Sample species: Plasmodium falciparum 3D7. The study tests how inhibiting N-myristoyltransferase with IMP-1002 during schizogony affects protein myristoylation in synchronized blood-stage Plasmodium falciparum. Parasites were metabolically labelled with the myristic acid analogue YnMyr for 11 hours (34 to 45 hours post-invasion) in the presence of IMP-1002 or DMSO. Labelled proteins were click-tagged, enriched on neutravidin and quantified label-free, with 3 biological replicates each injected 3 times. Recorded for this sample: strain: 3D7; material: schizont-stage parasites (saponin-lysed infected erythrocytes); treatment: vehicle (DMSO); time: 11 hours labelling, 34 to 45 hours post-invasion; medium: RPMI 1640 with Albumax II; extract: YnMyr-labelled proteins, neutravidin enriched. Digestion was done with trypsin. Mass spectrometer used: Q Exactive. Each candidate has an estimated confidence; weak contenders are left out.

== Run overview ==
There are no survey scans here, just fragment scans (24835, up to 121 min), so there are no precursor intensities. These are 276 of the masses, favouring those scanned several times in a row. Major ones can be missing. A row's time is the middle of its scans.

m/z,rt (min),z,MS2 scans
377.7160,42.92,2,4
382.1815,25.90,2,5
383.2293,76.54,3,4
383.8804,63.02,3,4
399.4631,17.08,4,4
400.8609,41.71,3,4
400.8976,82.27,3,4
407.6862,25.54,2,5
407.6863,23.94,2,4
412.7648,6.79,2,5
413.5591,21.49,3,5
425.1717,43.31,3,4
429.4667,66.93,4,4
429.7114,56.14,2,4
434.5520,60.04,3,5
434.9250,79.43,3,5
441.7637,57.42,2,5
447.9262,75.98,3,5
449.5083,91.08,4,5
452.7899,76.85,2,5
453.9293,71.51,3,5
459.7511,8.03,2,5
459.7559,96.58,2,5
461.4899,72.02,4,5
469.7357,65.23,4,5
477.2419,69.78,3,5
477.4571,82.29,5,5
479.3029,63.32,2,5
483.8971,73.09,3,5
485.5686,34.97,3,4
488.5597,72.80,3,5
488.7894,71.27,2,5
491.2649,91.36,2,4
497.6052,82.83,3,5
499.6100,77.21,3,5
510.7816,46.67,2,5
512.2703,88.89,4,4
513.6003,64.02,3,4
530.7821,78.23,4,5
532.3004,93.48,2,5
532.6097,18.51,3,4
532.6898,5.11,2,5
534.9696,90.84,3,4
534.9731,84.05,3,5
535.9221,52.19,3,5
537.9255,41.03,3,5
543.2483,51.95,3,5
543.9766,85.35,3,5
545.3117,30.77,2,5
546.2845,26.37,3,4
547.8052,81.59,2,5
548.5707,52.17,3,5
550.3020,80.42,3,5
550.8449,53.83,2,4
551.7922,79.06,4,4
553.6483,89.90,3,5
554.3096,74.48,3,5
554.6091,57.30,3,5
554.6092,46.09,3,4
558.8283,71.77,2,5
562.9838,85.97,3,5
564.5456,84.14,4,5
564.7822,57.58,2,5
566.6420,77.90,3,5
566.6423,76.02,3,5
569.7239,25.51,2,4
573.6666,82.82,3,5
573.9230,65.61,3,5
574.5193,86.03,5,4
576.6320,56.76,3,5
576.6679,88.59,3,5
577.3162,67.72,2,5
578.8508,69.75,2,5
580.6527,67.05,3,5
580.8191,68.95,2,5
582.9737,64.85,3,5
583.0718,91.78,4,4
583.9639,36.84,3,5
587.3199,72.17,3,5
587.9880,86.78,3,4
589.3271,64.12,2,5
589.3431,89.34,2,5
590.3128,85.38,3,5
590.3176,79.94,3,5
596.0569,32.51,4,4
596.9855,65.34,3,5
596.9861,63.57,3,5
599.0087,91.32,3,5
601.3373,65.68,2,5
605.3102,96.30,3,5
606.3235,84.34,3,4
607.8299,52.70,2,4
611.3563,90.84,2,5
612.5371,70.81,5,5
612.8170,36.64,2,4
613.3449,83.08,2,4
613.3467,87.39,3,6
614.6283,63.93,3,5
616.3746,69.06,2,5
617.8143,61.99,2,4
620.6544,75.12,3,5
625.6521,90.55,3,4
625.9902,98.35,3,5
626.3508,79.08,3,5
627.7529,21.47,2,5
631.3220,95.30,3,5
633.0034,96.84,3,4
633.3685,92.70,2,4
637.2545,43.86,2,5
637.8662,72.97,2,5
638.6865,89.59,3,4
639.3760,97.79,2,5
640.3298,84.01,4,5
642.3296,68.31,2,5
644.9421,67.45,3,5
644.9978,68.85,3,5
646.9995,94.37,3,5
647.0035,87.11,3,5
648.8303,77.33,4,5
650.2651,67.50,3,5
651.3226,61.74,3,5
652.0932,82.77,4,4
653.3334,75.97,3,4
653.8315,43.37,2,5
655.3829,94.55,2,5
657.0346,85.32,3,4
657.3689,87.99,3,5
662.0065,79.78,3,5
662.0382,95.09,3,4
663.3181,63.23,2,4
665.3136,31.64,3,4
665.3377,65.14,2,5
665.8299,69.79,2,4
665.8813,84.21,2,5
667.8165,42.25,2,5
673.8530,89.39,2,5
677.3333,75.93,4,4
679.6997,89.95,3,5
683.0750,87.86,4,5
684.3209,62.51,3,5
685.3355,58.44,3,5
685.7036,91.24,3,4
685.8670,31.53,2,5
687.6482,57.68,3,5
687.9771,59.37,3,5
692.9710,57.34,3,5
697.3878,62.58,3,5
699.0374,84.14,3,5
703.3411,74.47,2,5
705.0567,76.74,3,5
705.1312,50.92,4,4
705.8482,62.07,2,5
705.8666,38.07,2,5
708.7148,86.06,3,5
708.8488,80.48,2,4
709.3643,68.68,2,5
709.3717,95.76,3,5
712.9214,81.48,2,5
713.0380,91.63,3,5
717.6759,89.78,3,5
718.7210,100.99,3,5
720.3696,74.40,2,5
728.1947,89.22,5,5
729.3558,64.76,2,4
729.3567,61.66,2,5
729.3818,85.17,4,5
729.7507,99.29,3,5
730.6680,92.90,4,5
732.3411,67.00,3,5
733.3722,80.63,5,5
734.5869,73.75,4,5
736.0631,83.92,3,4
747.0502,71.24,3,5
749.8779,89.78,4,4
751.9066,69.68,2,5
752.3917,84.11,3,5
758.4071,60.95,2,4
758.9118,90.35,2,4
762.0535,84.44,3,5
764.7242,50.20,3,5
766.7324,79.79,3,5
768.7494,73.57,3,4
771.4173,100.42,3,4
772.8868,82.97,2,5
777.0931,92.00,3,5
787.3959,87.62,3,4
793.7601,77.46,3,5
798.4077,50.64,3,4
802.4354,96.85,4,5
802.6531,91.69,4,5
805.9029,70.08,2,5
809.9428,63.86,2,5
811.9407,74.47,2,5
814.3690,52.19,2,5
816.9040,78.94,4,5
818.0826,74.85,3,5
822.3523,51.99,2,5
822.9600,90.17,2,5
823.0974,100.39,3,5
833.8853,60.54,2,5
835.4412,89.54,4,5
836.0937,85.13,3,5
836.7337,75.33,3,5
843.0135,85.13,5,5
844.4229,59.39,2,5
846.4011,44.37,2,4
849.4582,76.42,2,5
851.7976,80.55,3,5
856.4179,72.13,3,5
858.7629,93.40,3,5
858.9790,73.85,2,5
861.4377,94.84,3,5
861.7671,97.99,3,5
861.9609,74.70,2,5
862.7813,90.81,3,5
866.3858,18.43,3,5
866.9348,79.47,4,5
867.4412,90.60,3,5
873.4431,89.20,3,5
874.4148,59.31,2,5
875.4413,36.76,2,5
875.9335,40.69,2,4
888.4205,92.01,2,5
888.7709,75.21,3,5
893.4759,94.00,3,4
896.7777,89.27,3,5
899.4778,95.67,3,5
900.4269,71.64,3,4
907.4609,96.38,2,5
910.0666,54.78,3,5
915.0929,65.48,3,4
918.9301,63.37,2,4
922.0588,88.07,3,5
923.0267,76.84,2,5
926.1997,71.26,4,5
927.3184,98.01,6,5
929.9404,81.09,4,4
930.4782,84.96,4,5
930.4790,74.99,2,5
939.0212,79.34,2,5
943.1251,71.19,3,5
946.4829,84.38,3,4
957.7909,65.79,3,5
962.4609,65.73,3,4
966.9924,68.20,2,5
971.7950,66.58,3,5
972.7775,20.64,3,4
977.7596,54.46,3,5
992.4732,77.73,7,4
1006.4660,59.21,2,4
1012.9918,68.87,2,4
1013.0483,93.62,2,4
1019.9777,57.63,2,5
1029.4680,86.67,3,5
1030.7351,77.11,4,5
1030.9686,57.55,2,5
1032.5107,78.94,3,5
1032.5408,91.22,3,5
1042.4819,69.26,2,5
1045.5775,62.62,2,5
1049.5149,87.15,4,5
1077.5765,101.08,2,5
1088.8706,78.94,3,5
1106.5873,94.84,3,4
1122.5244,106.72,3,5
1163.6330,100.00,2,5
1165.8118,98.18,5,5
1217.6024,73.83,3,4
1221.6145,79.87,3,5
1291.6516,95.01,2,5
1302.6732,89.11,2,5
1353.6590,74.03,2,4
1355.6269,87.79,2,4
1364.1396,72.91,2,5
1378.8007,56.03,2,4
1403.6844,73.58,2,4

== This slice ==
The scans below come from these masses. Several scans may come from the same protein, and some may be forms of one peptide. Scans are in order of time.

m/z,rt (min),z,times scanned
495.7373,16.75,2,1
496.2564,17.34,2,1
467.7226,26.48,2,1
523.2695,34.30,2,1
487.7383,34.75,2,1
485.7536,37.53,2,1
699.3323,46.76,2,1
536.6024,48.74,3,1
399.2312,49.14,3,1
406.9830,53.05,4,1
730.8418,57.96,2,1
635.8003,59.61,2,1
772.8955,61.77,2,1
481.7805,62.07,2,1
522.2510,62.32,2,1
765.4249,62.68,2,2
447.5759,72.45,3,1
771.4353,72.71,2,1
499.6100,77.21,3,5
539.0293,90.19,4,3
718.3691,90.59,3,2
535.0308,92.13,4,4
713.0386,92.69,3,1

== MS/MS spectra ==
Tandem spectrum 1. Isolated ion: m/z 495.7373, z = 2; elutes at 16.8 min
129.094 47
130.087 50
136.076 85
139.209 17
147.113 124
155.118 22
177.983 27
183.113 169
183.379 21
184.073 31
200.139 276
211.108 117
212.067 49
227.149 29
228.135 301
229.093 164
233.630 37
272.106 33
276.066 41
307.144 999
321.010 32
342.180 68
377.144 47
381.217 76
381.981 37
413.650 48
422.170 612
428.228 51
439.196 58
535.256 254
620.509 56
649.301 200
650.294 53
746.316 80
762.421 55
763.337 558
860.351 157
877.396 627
Marked peaks: y1 = 147.113; y2 = 307.144; y3 = 422.170; y4 = 535.256; y5 = 649.301; y6 = 763.337; y7 = 877.396; y7 2+ = 439.196; b2 = 228.135; b3 = 342.180; y1-NH3 = 130.087; y6-NH3 = 746.316; y7-NH3 = 860.351; b2-NH3 = 211.108; a2 = 200.139; NN internal = 229.093; DC[Carbamidomethyl] internal = 276.066
Assignment: INNNIDC[Carbamidomethyl]K
Confidence: high

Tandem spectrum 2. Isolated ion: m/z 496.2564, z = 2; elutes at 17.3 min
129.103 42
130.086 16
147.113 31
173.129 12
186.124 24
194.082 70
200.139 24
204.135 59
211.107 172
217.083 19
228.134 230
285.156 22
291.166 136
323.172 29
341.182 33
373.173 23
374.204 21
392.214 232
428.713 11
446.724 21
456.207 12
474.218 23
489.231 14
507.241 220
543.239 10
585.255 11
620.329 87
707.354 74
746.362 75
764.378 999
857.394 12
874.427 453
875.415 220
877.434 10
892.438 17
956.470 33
Marked peaks: y1 = 147.113; y2 = 204.135; y3 = 291.166; y4 = 392.214; y5 = 507.241; y6 = 620.329; y7 = 707.354; y8 = 764.378; y9 = 892.438; y9 2+ = 446.724; b2 = 228.134; b3 = 285.156; y1-H2O = 129.103; y1-NH3 = 130.086; y2-H2O = 186.124; y4-H2O = 374.204; y5-H2O = 489.231; y8-H2O = 746.362; y9-H2O = 874.427; y9-NH3 = 875.415; b2-NH3 = 211.107; a2 = 200.139; DT internal = 217.083; GSID internal = 373.173
Assignment: VQGSIDTSGK
Confidence: high

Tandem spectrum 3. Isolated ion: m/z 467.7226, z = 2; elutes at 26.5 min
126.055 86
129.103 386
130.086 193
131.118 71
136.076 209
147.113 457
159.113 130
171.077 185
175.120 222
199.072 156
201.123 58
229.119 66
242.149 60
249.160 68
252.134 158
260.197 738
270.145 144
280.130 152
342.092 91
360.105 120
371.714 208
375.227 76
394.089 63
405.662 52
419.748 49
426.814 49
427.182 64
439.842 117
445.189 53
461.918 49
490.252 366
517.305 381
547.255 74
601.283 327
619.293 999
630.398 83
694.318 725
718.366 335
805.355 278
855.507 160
Marked peaks: y1 = 147.113; y2 = 260.197; y3 = 375.227; y4 = 490.252; b4 = 445.189; y1-H2O = 129.103; y1-NH3 = 130.086; b4-H2O = 427.182
Assignment: ELSDDDIK
Confidence: medium

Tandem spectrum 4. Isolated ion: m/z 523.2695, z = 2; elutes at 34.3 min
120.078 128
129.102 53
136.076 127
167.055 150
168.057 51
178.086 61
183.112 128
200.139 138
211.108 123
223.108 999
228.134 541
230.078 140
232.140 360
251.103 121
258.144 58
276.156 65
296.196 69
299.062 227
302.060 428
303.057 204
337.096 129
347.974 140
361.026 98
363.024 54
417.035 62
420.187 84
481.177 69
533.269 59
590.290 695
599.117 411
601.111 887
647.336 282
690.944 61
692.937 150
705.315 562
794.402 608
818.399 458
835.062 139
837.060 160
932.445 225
Marked peaks: y2 = 232.140; y5 = 533.269; y6 = 590.290; y7 = 705.315; y8 = 818.399; y9 = 932.445; b2 = 228.134; b2-NH3 = 211.108; a2 = 200.139
Assignment: INIDGSVN[Deamidated]GR
Confidence: high

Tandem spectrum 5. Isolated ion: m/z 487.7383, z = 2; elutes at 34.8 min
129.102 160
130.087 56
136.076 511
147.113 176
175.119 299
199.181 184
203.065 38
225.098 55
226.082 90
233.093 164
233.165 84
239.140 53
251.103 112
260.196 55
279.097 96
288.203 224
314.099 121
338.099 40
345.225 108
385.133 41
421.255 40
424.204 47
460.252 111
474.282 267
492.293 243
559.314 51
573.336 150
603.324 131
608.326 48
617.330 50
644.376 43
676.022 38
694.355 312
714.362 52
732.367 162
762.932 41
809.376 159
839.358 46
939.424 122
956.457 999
Marked peaks: y1 = 175.119; y2 = 288.203; y3 = 474.282; y4 = 603.324; y5 = 732.367; y5-H2O = 714.362; b2-H2O = 225.098; b2-NH3 = 226.082
Assignment: QNEEWLR
Confidence: high
Further peaks fit a co-eluting peptide: YDSDAFVR (2+), giving b2 = 279.097; y3 = 421.255; y4 = 492.293; y6 = 694.355; y7 = 809.376

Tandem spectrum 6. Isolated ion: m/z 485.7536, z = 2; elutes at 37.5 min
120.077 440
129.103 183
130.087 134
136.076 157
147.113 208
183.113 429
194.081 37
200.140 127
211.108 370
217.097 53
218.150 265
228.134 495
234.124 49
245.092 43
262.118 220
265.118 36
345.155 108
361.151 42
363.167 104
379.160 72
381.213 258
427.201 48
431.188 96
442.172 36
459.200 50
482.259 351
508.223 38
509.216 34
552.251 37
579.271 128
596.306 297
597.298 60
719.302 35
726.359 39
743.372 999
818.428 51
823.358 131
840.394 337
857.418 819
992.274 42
Marked peaks: y1 = 147.113; y2 = 218.150; y3 = 381.213; y4 = 482.259; y5 = 596.306; y6 = 743.372; y7 = 857.418; b2 = 228.134; y1-H2O = 129.103; y1-NH3 = 130.087; y5-NH3 = 579.271; y7-NH3 = 840.394; b2-NH3 = 211.108; a2 = 200.140; NF-CO internal = 234.124; NF internal = 262.118; TY internal = 265.118; FNT-H2O internal = 345.155; NTY-H2O internal = 361.151; FNT internal = 363.167; NTY internal = 379.160; Y immonium = 136.076
Assignment: LNFNTYAK
Confidence: high

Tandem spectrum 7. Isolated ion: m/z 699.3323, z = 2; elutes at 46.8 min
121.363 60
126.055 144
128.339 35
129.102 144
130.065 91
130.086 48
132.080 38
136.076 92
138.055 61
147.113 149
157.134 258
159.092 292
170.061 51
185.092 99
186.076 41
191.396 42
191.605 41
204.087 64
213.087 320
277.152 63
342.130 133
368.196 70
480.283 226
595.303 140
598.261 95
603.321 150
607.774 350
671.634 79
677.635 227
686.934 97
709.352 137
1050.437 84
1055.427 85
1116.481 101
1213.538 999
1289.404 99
Marked peaks: y1 = 147.113; y4 = 480.283; y5 = 595.303; y6 = 709.352; y9 = 1116.481; y10 = 1213.538; y1-H2O = 129.102; y1-NH3 = 130.086; y10-H2O 2+ = 598.261; a2 = 157.134; PD-CO internal = 185.092; PD internal = 213.087; PDE internal = 342.130; Y immonium = 136.076
Assignment: ALPDEYNN[Deamidated]GYIK
Confidence: high

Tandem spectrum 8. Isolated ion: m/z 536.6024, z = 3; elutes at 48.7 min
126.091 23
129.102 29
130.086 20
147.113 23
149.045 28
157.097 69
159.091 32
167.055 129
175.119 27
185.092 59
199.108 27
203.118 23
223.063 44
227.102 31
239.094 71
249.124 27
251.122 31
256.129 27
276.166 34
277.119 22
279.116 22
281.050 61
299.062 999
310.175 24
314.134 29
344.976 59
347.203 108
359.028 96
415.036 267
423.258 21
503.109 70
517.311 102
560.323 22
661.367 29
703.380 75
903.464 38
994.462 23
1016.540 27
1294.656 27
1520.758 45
Marked peaks: y1 = 147.113; y2 = 310.175; y3 = 423.258; y4 = 560.323; y5 = 661.367; y7 = 903.464; y8 = 1016.540; y10 = 1294.656; y12 = 1520.758; b2 = 185.092; b3 = 314.134; y1-H2O = 129.102; y1-NH3 = 130.086; a2 = 157.097
Assignment: SPEFMLNQTHLYK
Confidence: fairly high

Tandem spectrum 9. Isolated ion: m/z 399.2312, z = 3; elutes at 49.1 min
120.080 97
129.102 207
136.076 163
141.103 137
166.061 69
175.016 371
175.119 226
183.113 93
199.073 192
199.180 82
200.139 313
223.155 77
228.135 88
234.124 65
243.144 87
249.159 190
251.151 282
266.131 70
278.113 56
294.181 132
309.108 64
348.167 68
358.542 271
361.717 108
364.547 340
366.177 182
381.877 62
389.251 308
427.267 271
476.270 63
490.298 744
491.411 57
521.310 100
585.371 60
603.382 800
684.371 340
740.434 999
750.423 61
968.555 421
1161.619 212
Marked peaks: y1 = 175.119; y3 = 389.251; y4 = 490.298; y5 = 603.382; y7 2+ = 427.267; y8 = 968.555; b2 = 228.135; y5-H2O = 585.371; y6-H2O 2+ = 361.717; y8-NH3 2+ = 476.270; a2 = 200.139; IH-CO internal = 223.155; IH internal = 251.151; DIH internal = 366.177
Assignment: NLDIHLTTLR
Confidence: high

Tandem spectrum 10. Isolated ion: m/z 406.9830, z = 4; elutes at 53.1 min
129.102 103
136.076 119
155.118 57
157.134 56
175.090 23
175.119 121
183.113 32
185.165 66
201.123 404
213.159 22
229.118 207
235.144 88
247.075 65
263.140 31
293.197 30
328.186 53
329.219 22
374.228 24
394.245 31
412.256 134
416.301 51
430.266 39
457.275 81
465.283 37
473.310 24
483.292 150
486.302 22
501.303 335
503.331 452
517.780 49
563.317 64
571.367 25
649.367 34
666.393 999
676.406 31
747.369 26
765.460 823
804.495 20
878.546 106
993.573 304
Marked peaks: y1 = 175.119; y3 = 416.301; y4 = 503.331; y5 = 666.393; y6 = 765.460; y7 = 878.546; y8 = 993.573; b3 = 329.219; b4 = 430.266; b5 = 501.303; b7 = 747.369; y4-NH3 = 486.302; y5-NH3 = 649.367; y6-H2O 2+ = 374.228; b4-H2O = 412.256; b5-H2O = 483.292; a5 = 473.310; TV-H2O internal = 183.113; IV-CO internal = 185.165; TV internal = 201.123; IV internal = 213.159; DI internal = 229.118; VY-CO internal = 235.144; MD internal = 247.075; VY internal = 263.140; DIV internal = 328.186; Y immonium = 136.076
Assignment: KTVTAMDIVYSLKR
Confidence: high

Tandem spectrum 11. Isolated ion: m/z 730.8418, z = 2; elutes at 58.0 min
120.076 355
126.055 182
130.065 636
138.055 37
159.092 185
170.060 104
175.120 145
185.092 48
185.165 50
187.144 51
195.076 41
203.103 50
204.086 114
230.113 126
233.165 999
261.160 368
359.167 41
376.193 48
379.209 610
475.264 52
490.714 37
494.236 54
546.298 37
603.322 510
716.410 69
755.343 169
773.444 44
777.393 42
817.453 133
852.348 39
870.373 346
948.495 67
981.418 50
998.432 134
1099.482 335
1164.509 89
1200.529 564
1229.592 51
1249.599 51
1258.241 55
Marked peaks: y1 = 175.120; y3 = 379.209; y4 = 494.236; y6 = 755.343; y7 = 870.373; y8 = 998.432; y9 = 1099.482; y10 = 1200.529; b2 = 261.160; y8-H2O 2+ = 490.714; a2 = 233.165; TT-H2O internal = 185.092; TT internal = 203.103; TQ internal = 230.113
Assignment: FITTQDNFDGFR
Confidence: high

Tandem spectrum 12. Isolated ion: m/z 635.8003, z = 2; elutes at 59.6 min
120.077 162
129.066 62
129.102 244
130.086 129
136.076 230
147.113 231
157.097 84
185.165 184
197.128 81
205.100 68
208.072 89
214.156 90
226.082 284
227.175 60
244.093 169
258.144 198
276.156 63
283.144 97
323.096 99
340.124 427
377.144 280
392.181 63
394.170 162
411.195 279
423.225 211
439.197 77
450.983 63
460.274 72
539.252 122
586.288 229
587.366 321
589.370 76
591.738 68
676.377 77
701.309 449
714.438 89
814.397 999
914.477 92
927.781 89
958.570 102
Marked peaks: y1 = 147.113; y2 = 276.156; y3 = 423.225; y4 = 586.288; y5 = 701.309; y6 = 814.397; b2 = 244.093; y1-H2O = 129.102; y1-NH3 = 130.086; y2-H2O = 258.144; b2-H2O = 226.082; b3-H2O = 340.124; b4-H2O = 439.197; IDY internal = 392.181; IDYF internal = 539.252; Y immonium = 136.076
Assignment: ENNVIDYFEK
Confidence: high

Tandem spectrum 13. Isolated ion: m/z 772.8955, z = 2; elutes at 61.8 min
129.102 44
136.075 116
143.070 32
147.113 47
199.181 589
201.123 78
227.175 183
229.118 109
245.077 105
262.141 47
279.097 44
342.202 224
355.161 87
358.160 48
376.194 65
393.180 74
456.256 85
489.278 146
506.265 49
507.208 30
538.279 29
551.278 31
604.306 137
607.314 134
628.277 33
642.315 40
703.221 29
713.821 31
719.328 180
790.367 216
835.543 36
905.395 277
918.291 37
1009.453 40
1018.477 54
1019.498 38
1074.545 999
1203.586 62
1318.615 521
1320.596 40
Marked peaks: y1 = 147.113; y2 = 262.141; y3 = 393.180; y4 = 506.265; y5 = 607.314; y9 = 1074.545; y10 = 1203.586; y11 = 1318.615; b2 = 227.175; b3 = 342.202; y1-H2O = 129.102; a2 = 199.181; ID-CO internal = 201.123; ID internal = 229.118; DE internal = 245.077; PEQ internal = 355.161; IDE internal = 358.160
Assignment: LIDEPEQLTLMDK
Confidence: high
Further peaks fit a co-eluting peptide: VWTSGQVEEYDLDADDINSR (3+), giving y3 = 376.194; y4 = 489.278; y5 = 604.306; y6 = 719.328; y7 = 790.367; y8 = 905.395; y9 = 1018.477

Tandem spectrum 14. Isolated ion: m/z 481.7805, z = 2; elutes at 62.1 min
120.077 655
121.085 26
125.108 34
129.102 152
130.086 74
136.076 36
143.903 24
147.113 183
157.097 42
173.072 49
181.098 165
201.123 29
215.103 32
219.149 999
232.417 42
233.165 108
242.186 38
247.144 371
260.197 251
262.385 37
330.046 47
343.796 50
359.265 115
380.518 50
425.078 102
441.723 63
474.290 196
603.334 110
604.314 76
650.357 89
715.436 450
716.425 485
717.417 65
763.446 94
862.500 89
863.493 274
Marked peaks: y1 = 147.113; y2 = 260.197; y3 = 359.265; y4 = 474.290; y5 = 603.334; y6 = 716.425; y7 = 863.493; b2 = 247.144; y1-H2O = 129.102; y1-NH3 = 130.086; y2-H2O = 242.186; a2 = 219.149; N[Deamidated]V internal = 215.103
Assignment: VFLEN[Deamidated]VIK
Confidence: high

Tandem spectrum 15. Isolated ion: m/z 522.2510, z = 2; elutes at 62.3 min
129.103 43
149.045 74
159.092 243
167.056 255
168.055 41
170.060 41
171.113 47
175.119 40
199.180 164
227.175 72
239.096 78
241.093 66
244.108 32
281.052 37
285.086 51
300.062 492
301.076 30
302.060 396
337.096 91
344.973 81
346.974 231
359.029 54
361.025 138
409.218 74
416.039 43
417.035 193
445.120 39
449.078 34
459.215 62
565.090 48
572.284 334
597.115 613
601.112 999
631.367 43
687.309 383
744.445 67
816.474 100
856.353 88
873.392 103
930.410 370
Marked peaks: y1 = 175.119; y3 = 409.218; y4 = 572.284; y5 = 687.309; y6 = 873.392; y7 = 930.410; b2 = 171.113; y6-NH3 = 856.353; W immonium = 159.092
Assignment: LGWDYSFR
Confidence: high

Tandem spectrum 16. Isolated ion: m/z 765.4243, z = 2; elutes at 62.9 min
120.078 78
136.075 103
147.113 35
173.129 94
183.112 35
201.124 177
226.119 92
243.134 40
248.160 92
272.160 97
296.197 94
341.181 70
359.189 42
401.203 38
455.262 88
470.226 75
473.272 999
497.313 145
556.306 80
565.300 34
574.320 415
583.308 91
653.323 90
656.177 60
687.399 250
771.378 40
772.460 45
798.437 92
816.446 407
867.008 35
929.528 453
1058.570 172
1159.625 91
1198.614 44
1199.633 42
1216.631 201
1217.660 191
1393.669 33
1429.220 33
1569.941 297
Marked peaks: y1 = 147.113; y2 = 248.160; y4 = 473.272; y5 = 574.320; y6 = 687.399; y7 = 816.446; y8 = 929.528; y9 = 1058.570; y10 = 1159.625; y11 = 1216.631; b2 = 201.124; y3-NH3 = 359.189; y4-H2O = 455.262; y5-H2O = 556.306; y7-H2O = 798.437; b2-H2O = 183.112; b3-H2O = 296.197; b6-H2O = 583.308; a2 = 173.129; PQ internal = 226.119; EL internal = 243.134; LGT internal = 272.160; LGTE internal = 401.203
Assignment: LSLGTELEITPQTK
Confidence: high

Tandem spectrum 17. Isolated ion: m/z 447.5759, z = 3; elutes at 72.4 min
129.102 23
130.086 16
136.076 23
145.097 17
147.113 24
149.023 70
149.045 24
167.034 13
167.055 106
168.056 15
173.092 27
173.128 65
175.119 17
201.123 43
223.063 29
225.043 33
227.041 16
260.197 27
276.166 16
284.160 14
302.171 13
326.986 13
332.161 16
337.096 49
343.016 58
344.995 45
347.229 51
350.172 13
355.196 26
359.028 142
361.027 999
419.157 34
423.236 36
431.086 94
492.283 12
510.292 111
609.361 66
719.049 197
Marked peaks: y1 = 147.113; y2 = 260.197; y3 = 347.229; y4 = 510.292; y5 = 609.361; b2 = 201.123; b3 = 302.171; y1-H2O = 129.102; y1-NH3 = 130.086; y4-H2O = 492.283; b3-H2O = 284.160; b4-H2O = 355.196; a2 = 173.128; Y immonium = 136.076
Assignment: TVTAMDIVYSLK
Confidence: high

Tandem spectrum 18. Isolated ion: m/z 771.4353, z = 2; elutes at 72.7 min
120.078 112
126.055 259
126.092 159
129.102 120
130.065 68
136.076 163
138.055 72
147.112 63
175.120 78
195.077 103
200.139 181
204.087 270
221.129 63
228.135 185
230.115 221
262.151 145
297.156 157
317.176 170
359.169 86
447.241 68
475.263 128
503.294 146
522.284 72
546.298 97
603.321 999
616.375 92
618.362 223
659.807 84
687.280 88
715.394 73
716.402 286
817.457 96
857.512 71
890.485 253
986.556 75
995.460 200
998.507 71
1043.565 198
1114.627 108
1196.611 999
Marked peaks: y1 = 175.120; y5 = 503.294; y6 = 616.375; y8 = 857.512; y9 = 986.556; y10 = 1114.627; b2 = 228.135; b3-H2O = 297.156; a2 = 200.139
Assignment: NLSIQEQLIGTIGR
Confidence: high

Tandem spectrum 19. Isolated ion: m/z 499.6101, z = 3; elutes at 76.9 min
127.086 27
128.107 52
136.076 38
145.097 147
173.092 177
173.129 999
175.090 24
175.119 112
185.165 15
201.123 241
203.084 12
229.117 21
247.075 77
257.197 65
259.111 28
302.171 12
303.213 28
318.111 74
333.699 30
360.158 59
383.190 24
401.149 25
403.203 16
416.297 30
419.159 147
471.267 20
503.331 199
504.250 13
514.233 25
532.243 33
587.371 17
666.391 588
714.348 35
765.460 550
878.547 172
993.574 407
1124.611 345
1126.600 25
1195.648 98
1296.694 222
Compared with scan 10, the neutral mass is about 128.09 Da lighter. Shared peaks include scan 10's y1, y3, y4, y5, y6, y7 and y8. Moved by the same mass: that scan's b3 to 201.123 (b2 here), b4 to 302.171 (b3 here).
Marked peaks: y1 = 175.119; y2 = 303.213; y3 = 416.297; y4 = 503.331; y5 = 666.391; y5 2+ = 333.699; y6 = 765.460; y7 = 878.547; y8 = 993.574; y9 = 1124.611; y10 = 1195.648; y11 = 1296.694; b2 = 201.123; b3 = 302.171; b5 = 504.250; b7-H2O = 714.348; a2 = 173.129; TA-CO internal = 145.097; TA internal = 173.092; AM-CO internal = 175.090; AM internal = 203.084; DI internal = 229.117; MD internal = 247.075; AMD internal = 318.111; MDI internal = 360.158; VTAM internal = 403.203; TAMD internal = 419.159; Y immonium = 136.076
Assignment: TVTAMDIVYSLKR
Confidence: high

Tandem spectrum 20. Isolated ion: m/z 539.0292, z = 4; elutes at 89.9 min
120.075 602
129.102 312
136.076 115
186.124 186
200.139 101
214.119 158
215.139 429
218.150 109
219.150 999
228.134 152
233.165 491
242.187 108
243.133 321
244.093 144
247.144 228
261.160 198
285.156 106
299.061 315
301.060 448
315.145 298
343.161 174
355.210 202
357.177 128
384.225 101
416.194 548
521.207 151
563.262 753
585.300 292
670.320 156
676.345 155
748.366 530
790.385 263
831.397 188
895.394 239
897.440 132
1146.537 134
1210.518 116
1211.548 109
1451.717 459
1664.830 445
Marked peaks: y2 = 218.150; y3 = 355.210; y5 = 585.300; y6 = 748.366; y7 = 895.394; y12 = 1451.717; y14 = 1664.830; y15 2+ = 897.440; b2 = 247.144; y1-H2O = 129.102; y2-H2O = 200.139; y7-CH4SO = 831.397; y10-CH4SO = 1146.537; a2 = 219.150; ENV internal = 343.161; LEN internal = 357.177; Y immonium = 136.076
Assignment: VFLENVIKDSIM[Oxidation]YTEHAK
Confidence: high

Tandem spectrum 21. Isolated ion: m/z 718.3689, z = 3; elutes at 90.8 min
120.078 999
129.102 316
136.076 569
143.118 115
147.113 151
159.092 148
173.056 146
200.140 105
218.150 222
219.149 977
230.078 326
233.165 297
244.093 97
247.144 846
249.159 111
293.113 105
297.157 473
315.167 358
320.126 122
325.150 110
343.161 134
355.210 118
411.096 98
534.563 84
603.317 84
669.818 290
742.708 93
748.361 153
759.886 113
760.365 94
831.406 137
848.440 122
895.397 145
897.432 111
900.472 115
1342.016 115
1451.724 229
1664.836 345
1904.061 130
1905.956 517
The same neutral mass as scan 20, in a different charge state. The peaks in common include scan 20's b2, y2, y3, y6, y7, y12, y14 and y15 2+.
Marked peaks: y1 = 147.113; y2 = 218.150; y3 = 355.210; y6 = 748.361; y7 = 895.397; y11 2+ = 669.818; y12 = 1451.724; y14 = 1664.836; y15 2+ = 897.432; b2 = 247.144; b5 = 603.317; y1-H2O = 129.102; y2-H2O = 200.140; a2 = 219.149; EN internal = 244.093; ENV-H2O internal = 325.150; ENV internal = 343.161; F immonium = 120.078; Y immonium = 136.076
Assignment: VFLENVIKDSIM[Oxidation]YTEHAK
Confidence: high

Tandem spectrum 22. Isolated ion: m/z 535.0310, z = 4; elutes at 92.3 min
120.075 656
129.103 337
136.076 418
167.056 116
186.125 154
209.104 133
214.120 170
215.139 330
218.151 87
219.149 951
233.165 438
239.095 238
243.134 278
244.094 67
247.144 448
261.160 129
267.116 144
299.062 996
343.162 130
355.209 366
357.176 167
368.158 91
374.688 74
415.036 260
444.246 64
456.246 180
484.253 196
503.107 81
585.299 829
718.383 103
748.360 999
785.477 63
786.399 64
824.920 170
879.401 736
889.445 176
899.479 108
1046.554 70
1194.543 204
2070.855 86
Relative to scan 21, the neutral mass is about 15.99 Da lighter. Shared peaks include scan 21's b2, y2, y3 and y6. Moved by the same mass, divided by the ion's charge: that scan's y7 to 879.401, y15 2+ to 889.445.
Marked peaks: y2 = 218.151; y3 = 355.209; y4 = 484.253; y5 = 585.299; y6 = 748.360; y6 2+ = 374.688; y7 = 879.401; y10 = 1194.543; y14 2+ = 824.920; y15 2+ = 889.445; b2 = 247.144; y1-H2O = 129.103; a2 = 219.149; NV-CO internal = 186.125; HA internal = 209.104; NV internal = 214.120; LE-CO internal = 215.139; FL-CO internal = 233.165; LE internal = 243.134; EN internal = 244.094; FL internal = 261.160; ENV internal = 343.162; LEN internal = 357.176; TEH internal = 368.158; IKDS internal = 444.246; LENV internal = 456.246; Y immonium = 136.076
Assignment: VFLENVIKDSIMYTEHAK
Confidence: high

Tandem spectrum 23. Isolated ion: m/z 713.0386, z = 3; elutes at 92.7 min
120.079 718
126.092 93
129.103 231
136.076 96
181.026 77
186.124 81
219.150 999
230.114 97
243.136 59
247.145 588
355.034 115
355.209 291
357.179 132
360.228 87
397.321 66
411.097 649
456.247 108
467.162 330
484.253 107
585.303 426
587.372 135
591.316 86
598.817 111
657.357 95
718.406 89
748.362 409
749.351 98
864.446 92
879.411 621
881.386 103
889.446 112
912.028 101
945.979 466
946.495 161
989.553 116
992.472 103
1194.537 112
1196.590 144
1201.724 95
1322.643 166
The same neutral mass as scan 22, at another charge and at about the same time. The peaks in common include that scan's b2, y3, y4, y5, y6, y7, y10 and y15 2+.
Marked peaks: y3 = 355.209; y4 = 484.253; y5 = 585.303; y6 = 748.362; y7 = 879.411; y10 = 1194.537; y11 = 1322.643; y15 2+ = 889.446; y16 2+ = 945.979; b2 = 247.145; b3 = 360.228; y1-H2O = 129.103; a2 = 219.150; LE internal = 243.136; LEN internal = 357.179; LENV internal = 456.247; F immonium = 120.079; Y immonium = 136.076
Assignment: VFLENVIKDSIMYTEHAK
Confidence: high

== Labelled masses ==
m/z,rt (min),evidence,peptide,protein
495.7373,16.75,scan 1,INNNIDC[Carbamidomethyl]K,"Mitochondrial import receptor subunit TOM40, putative (C6KT11)"
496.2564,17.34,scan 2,VQGSIDTSGK,"Mitochondrial import receptor subunit TOM40, putative (C6KT11)"
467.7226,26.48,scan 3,ELSDDDIK (uncertain),"Ubiquitin-activating enzyme (Q8IDZ6), if the peptide is right"
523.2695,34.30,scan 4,INIDGSVN[Deamidated]GR,"Mitochondrial import receptor subunit TOM40, putative (C6KT11)"
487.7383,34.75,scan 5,QNEEWLR,"AAA family ATPase, putative (C0H4M1)"
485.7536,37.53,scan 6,LNFNTYAK,"Mitochondrial import receptor subunit TOM40, putative (C6KT11)"
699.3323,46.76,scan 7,ALPDEYNN[Deamidated]GYIK,Protein disulfide-isomerase (Q8IKB2)
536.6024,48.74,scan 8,SPEFMLNQTHLYK,"Mitochondrial import receptor subunit TOM40, putative (C6KT11)"
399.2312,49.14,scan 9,NLDIHLTTLR,"AAA family ATPase, putative (C0H4M1)"
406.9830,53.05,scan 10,KTVTAMDIVYSLKR,Histone H4 (Q8IIV2)
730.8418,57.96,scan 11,FITTQDNFDGFR,"Mitochondrial import receptor subunit TOM40, putative (C6KT11)"
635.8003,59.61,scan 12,ENNVIDYFEK,Protein disulfide-isomerase (Q8IKB2)
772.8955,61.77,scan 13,LIDEPEQLTLMDK,Glutamic acid-rich protein GARP (Q9U0N1)
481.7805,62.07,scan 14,VFLEN[Deamidated]VIK,Histone H4 (Q8IIV2)
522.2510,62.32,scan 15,LGWDYSFR,"Mitochondrial import receptor subunit TOM40, putative (C6KT11)"
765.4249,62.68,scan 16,LSLGTELEITPQTK,"Mitochondrial import receptor subunit TOM40, putative (C6KT11)"
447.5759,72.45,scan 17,TVTAMDIVYSLK,Histone H4 (Q8IIV2)
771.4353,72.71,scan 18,NLSIQEQLIGTIGR,Glutamic acid-rich protein GARP (Q9U0N1)
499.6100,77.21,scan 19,TVTAMDIVYSLKR,Histone H4 (Q8IIV2)
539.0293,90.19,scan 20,VFLENVIKDSIM[Oxidation]YTEHAK,Histone H4 (Q8IIV2)
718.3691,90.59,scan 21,VFLENVIKDSIM[Oxidation]YTEHAK,Histone H4 (Q8IIV2)
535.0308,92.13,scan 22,VFLENVIKDSIMYTEHAK,Histone H4 (Q8IIV2)
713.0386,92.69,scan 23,VFLENVIKDSIMYTEHAK,Histone H4 (Q8IIV2)

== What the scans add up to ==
- Scans 1, 2, 4, 6, 8, 11, 15 and 16: 8 peptides of Mitochondrial import receptor subunit TOM40, putative (PF3D7_0617000, C6KT11). These scans cover residues 97-108, 157-166, 171-186, 272-284, 295-308, 314-321 and 325-334 of its 377 residues.
- Scans 5 and 9: 2 peptides of AAA family ATPase, putative (PF3D7_0707400, C0H4M1). These scans cover residues 136-142 and 199-208 of its 663 residues.
- Scans 7 and 12: 2 peptides of Protein disulfide-isomerase (PF3D7_1472600, Q8IKB2). These scans cover residues 200-209 and 404-415 of its 553 residues.
- Scans 10, 14, 17, 19, 20, 21, 22 and 23: 5 peptides of Histone H4 (PF3D7_1105000, Q8IIV2). These scans cover residues 61-78 and 80-93 of its 103 residues.
- Scans 13 and 18: 2 peptides of Glutamic acid-rich protein GARP (PF3D7_0113000, Q9U0N1). These scans cover residues 485-497 and 504-517 of its 673 residues.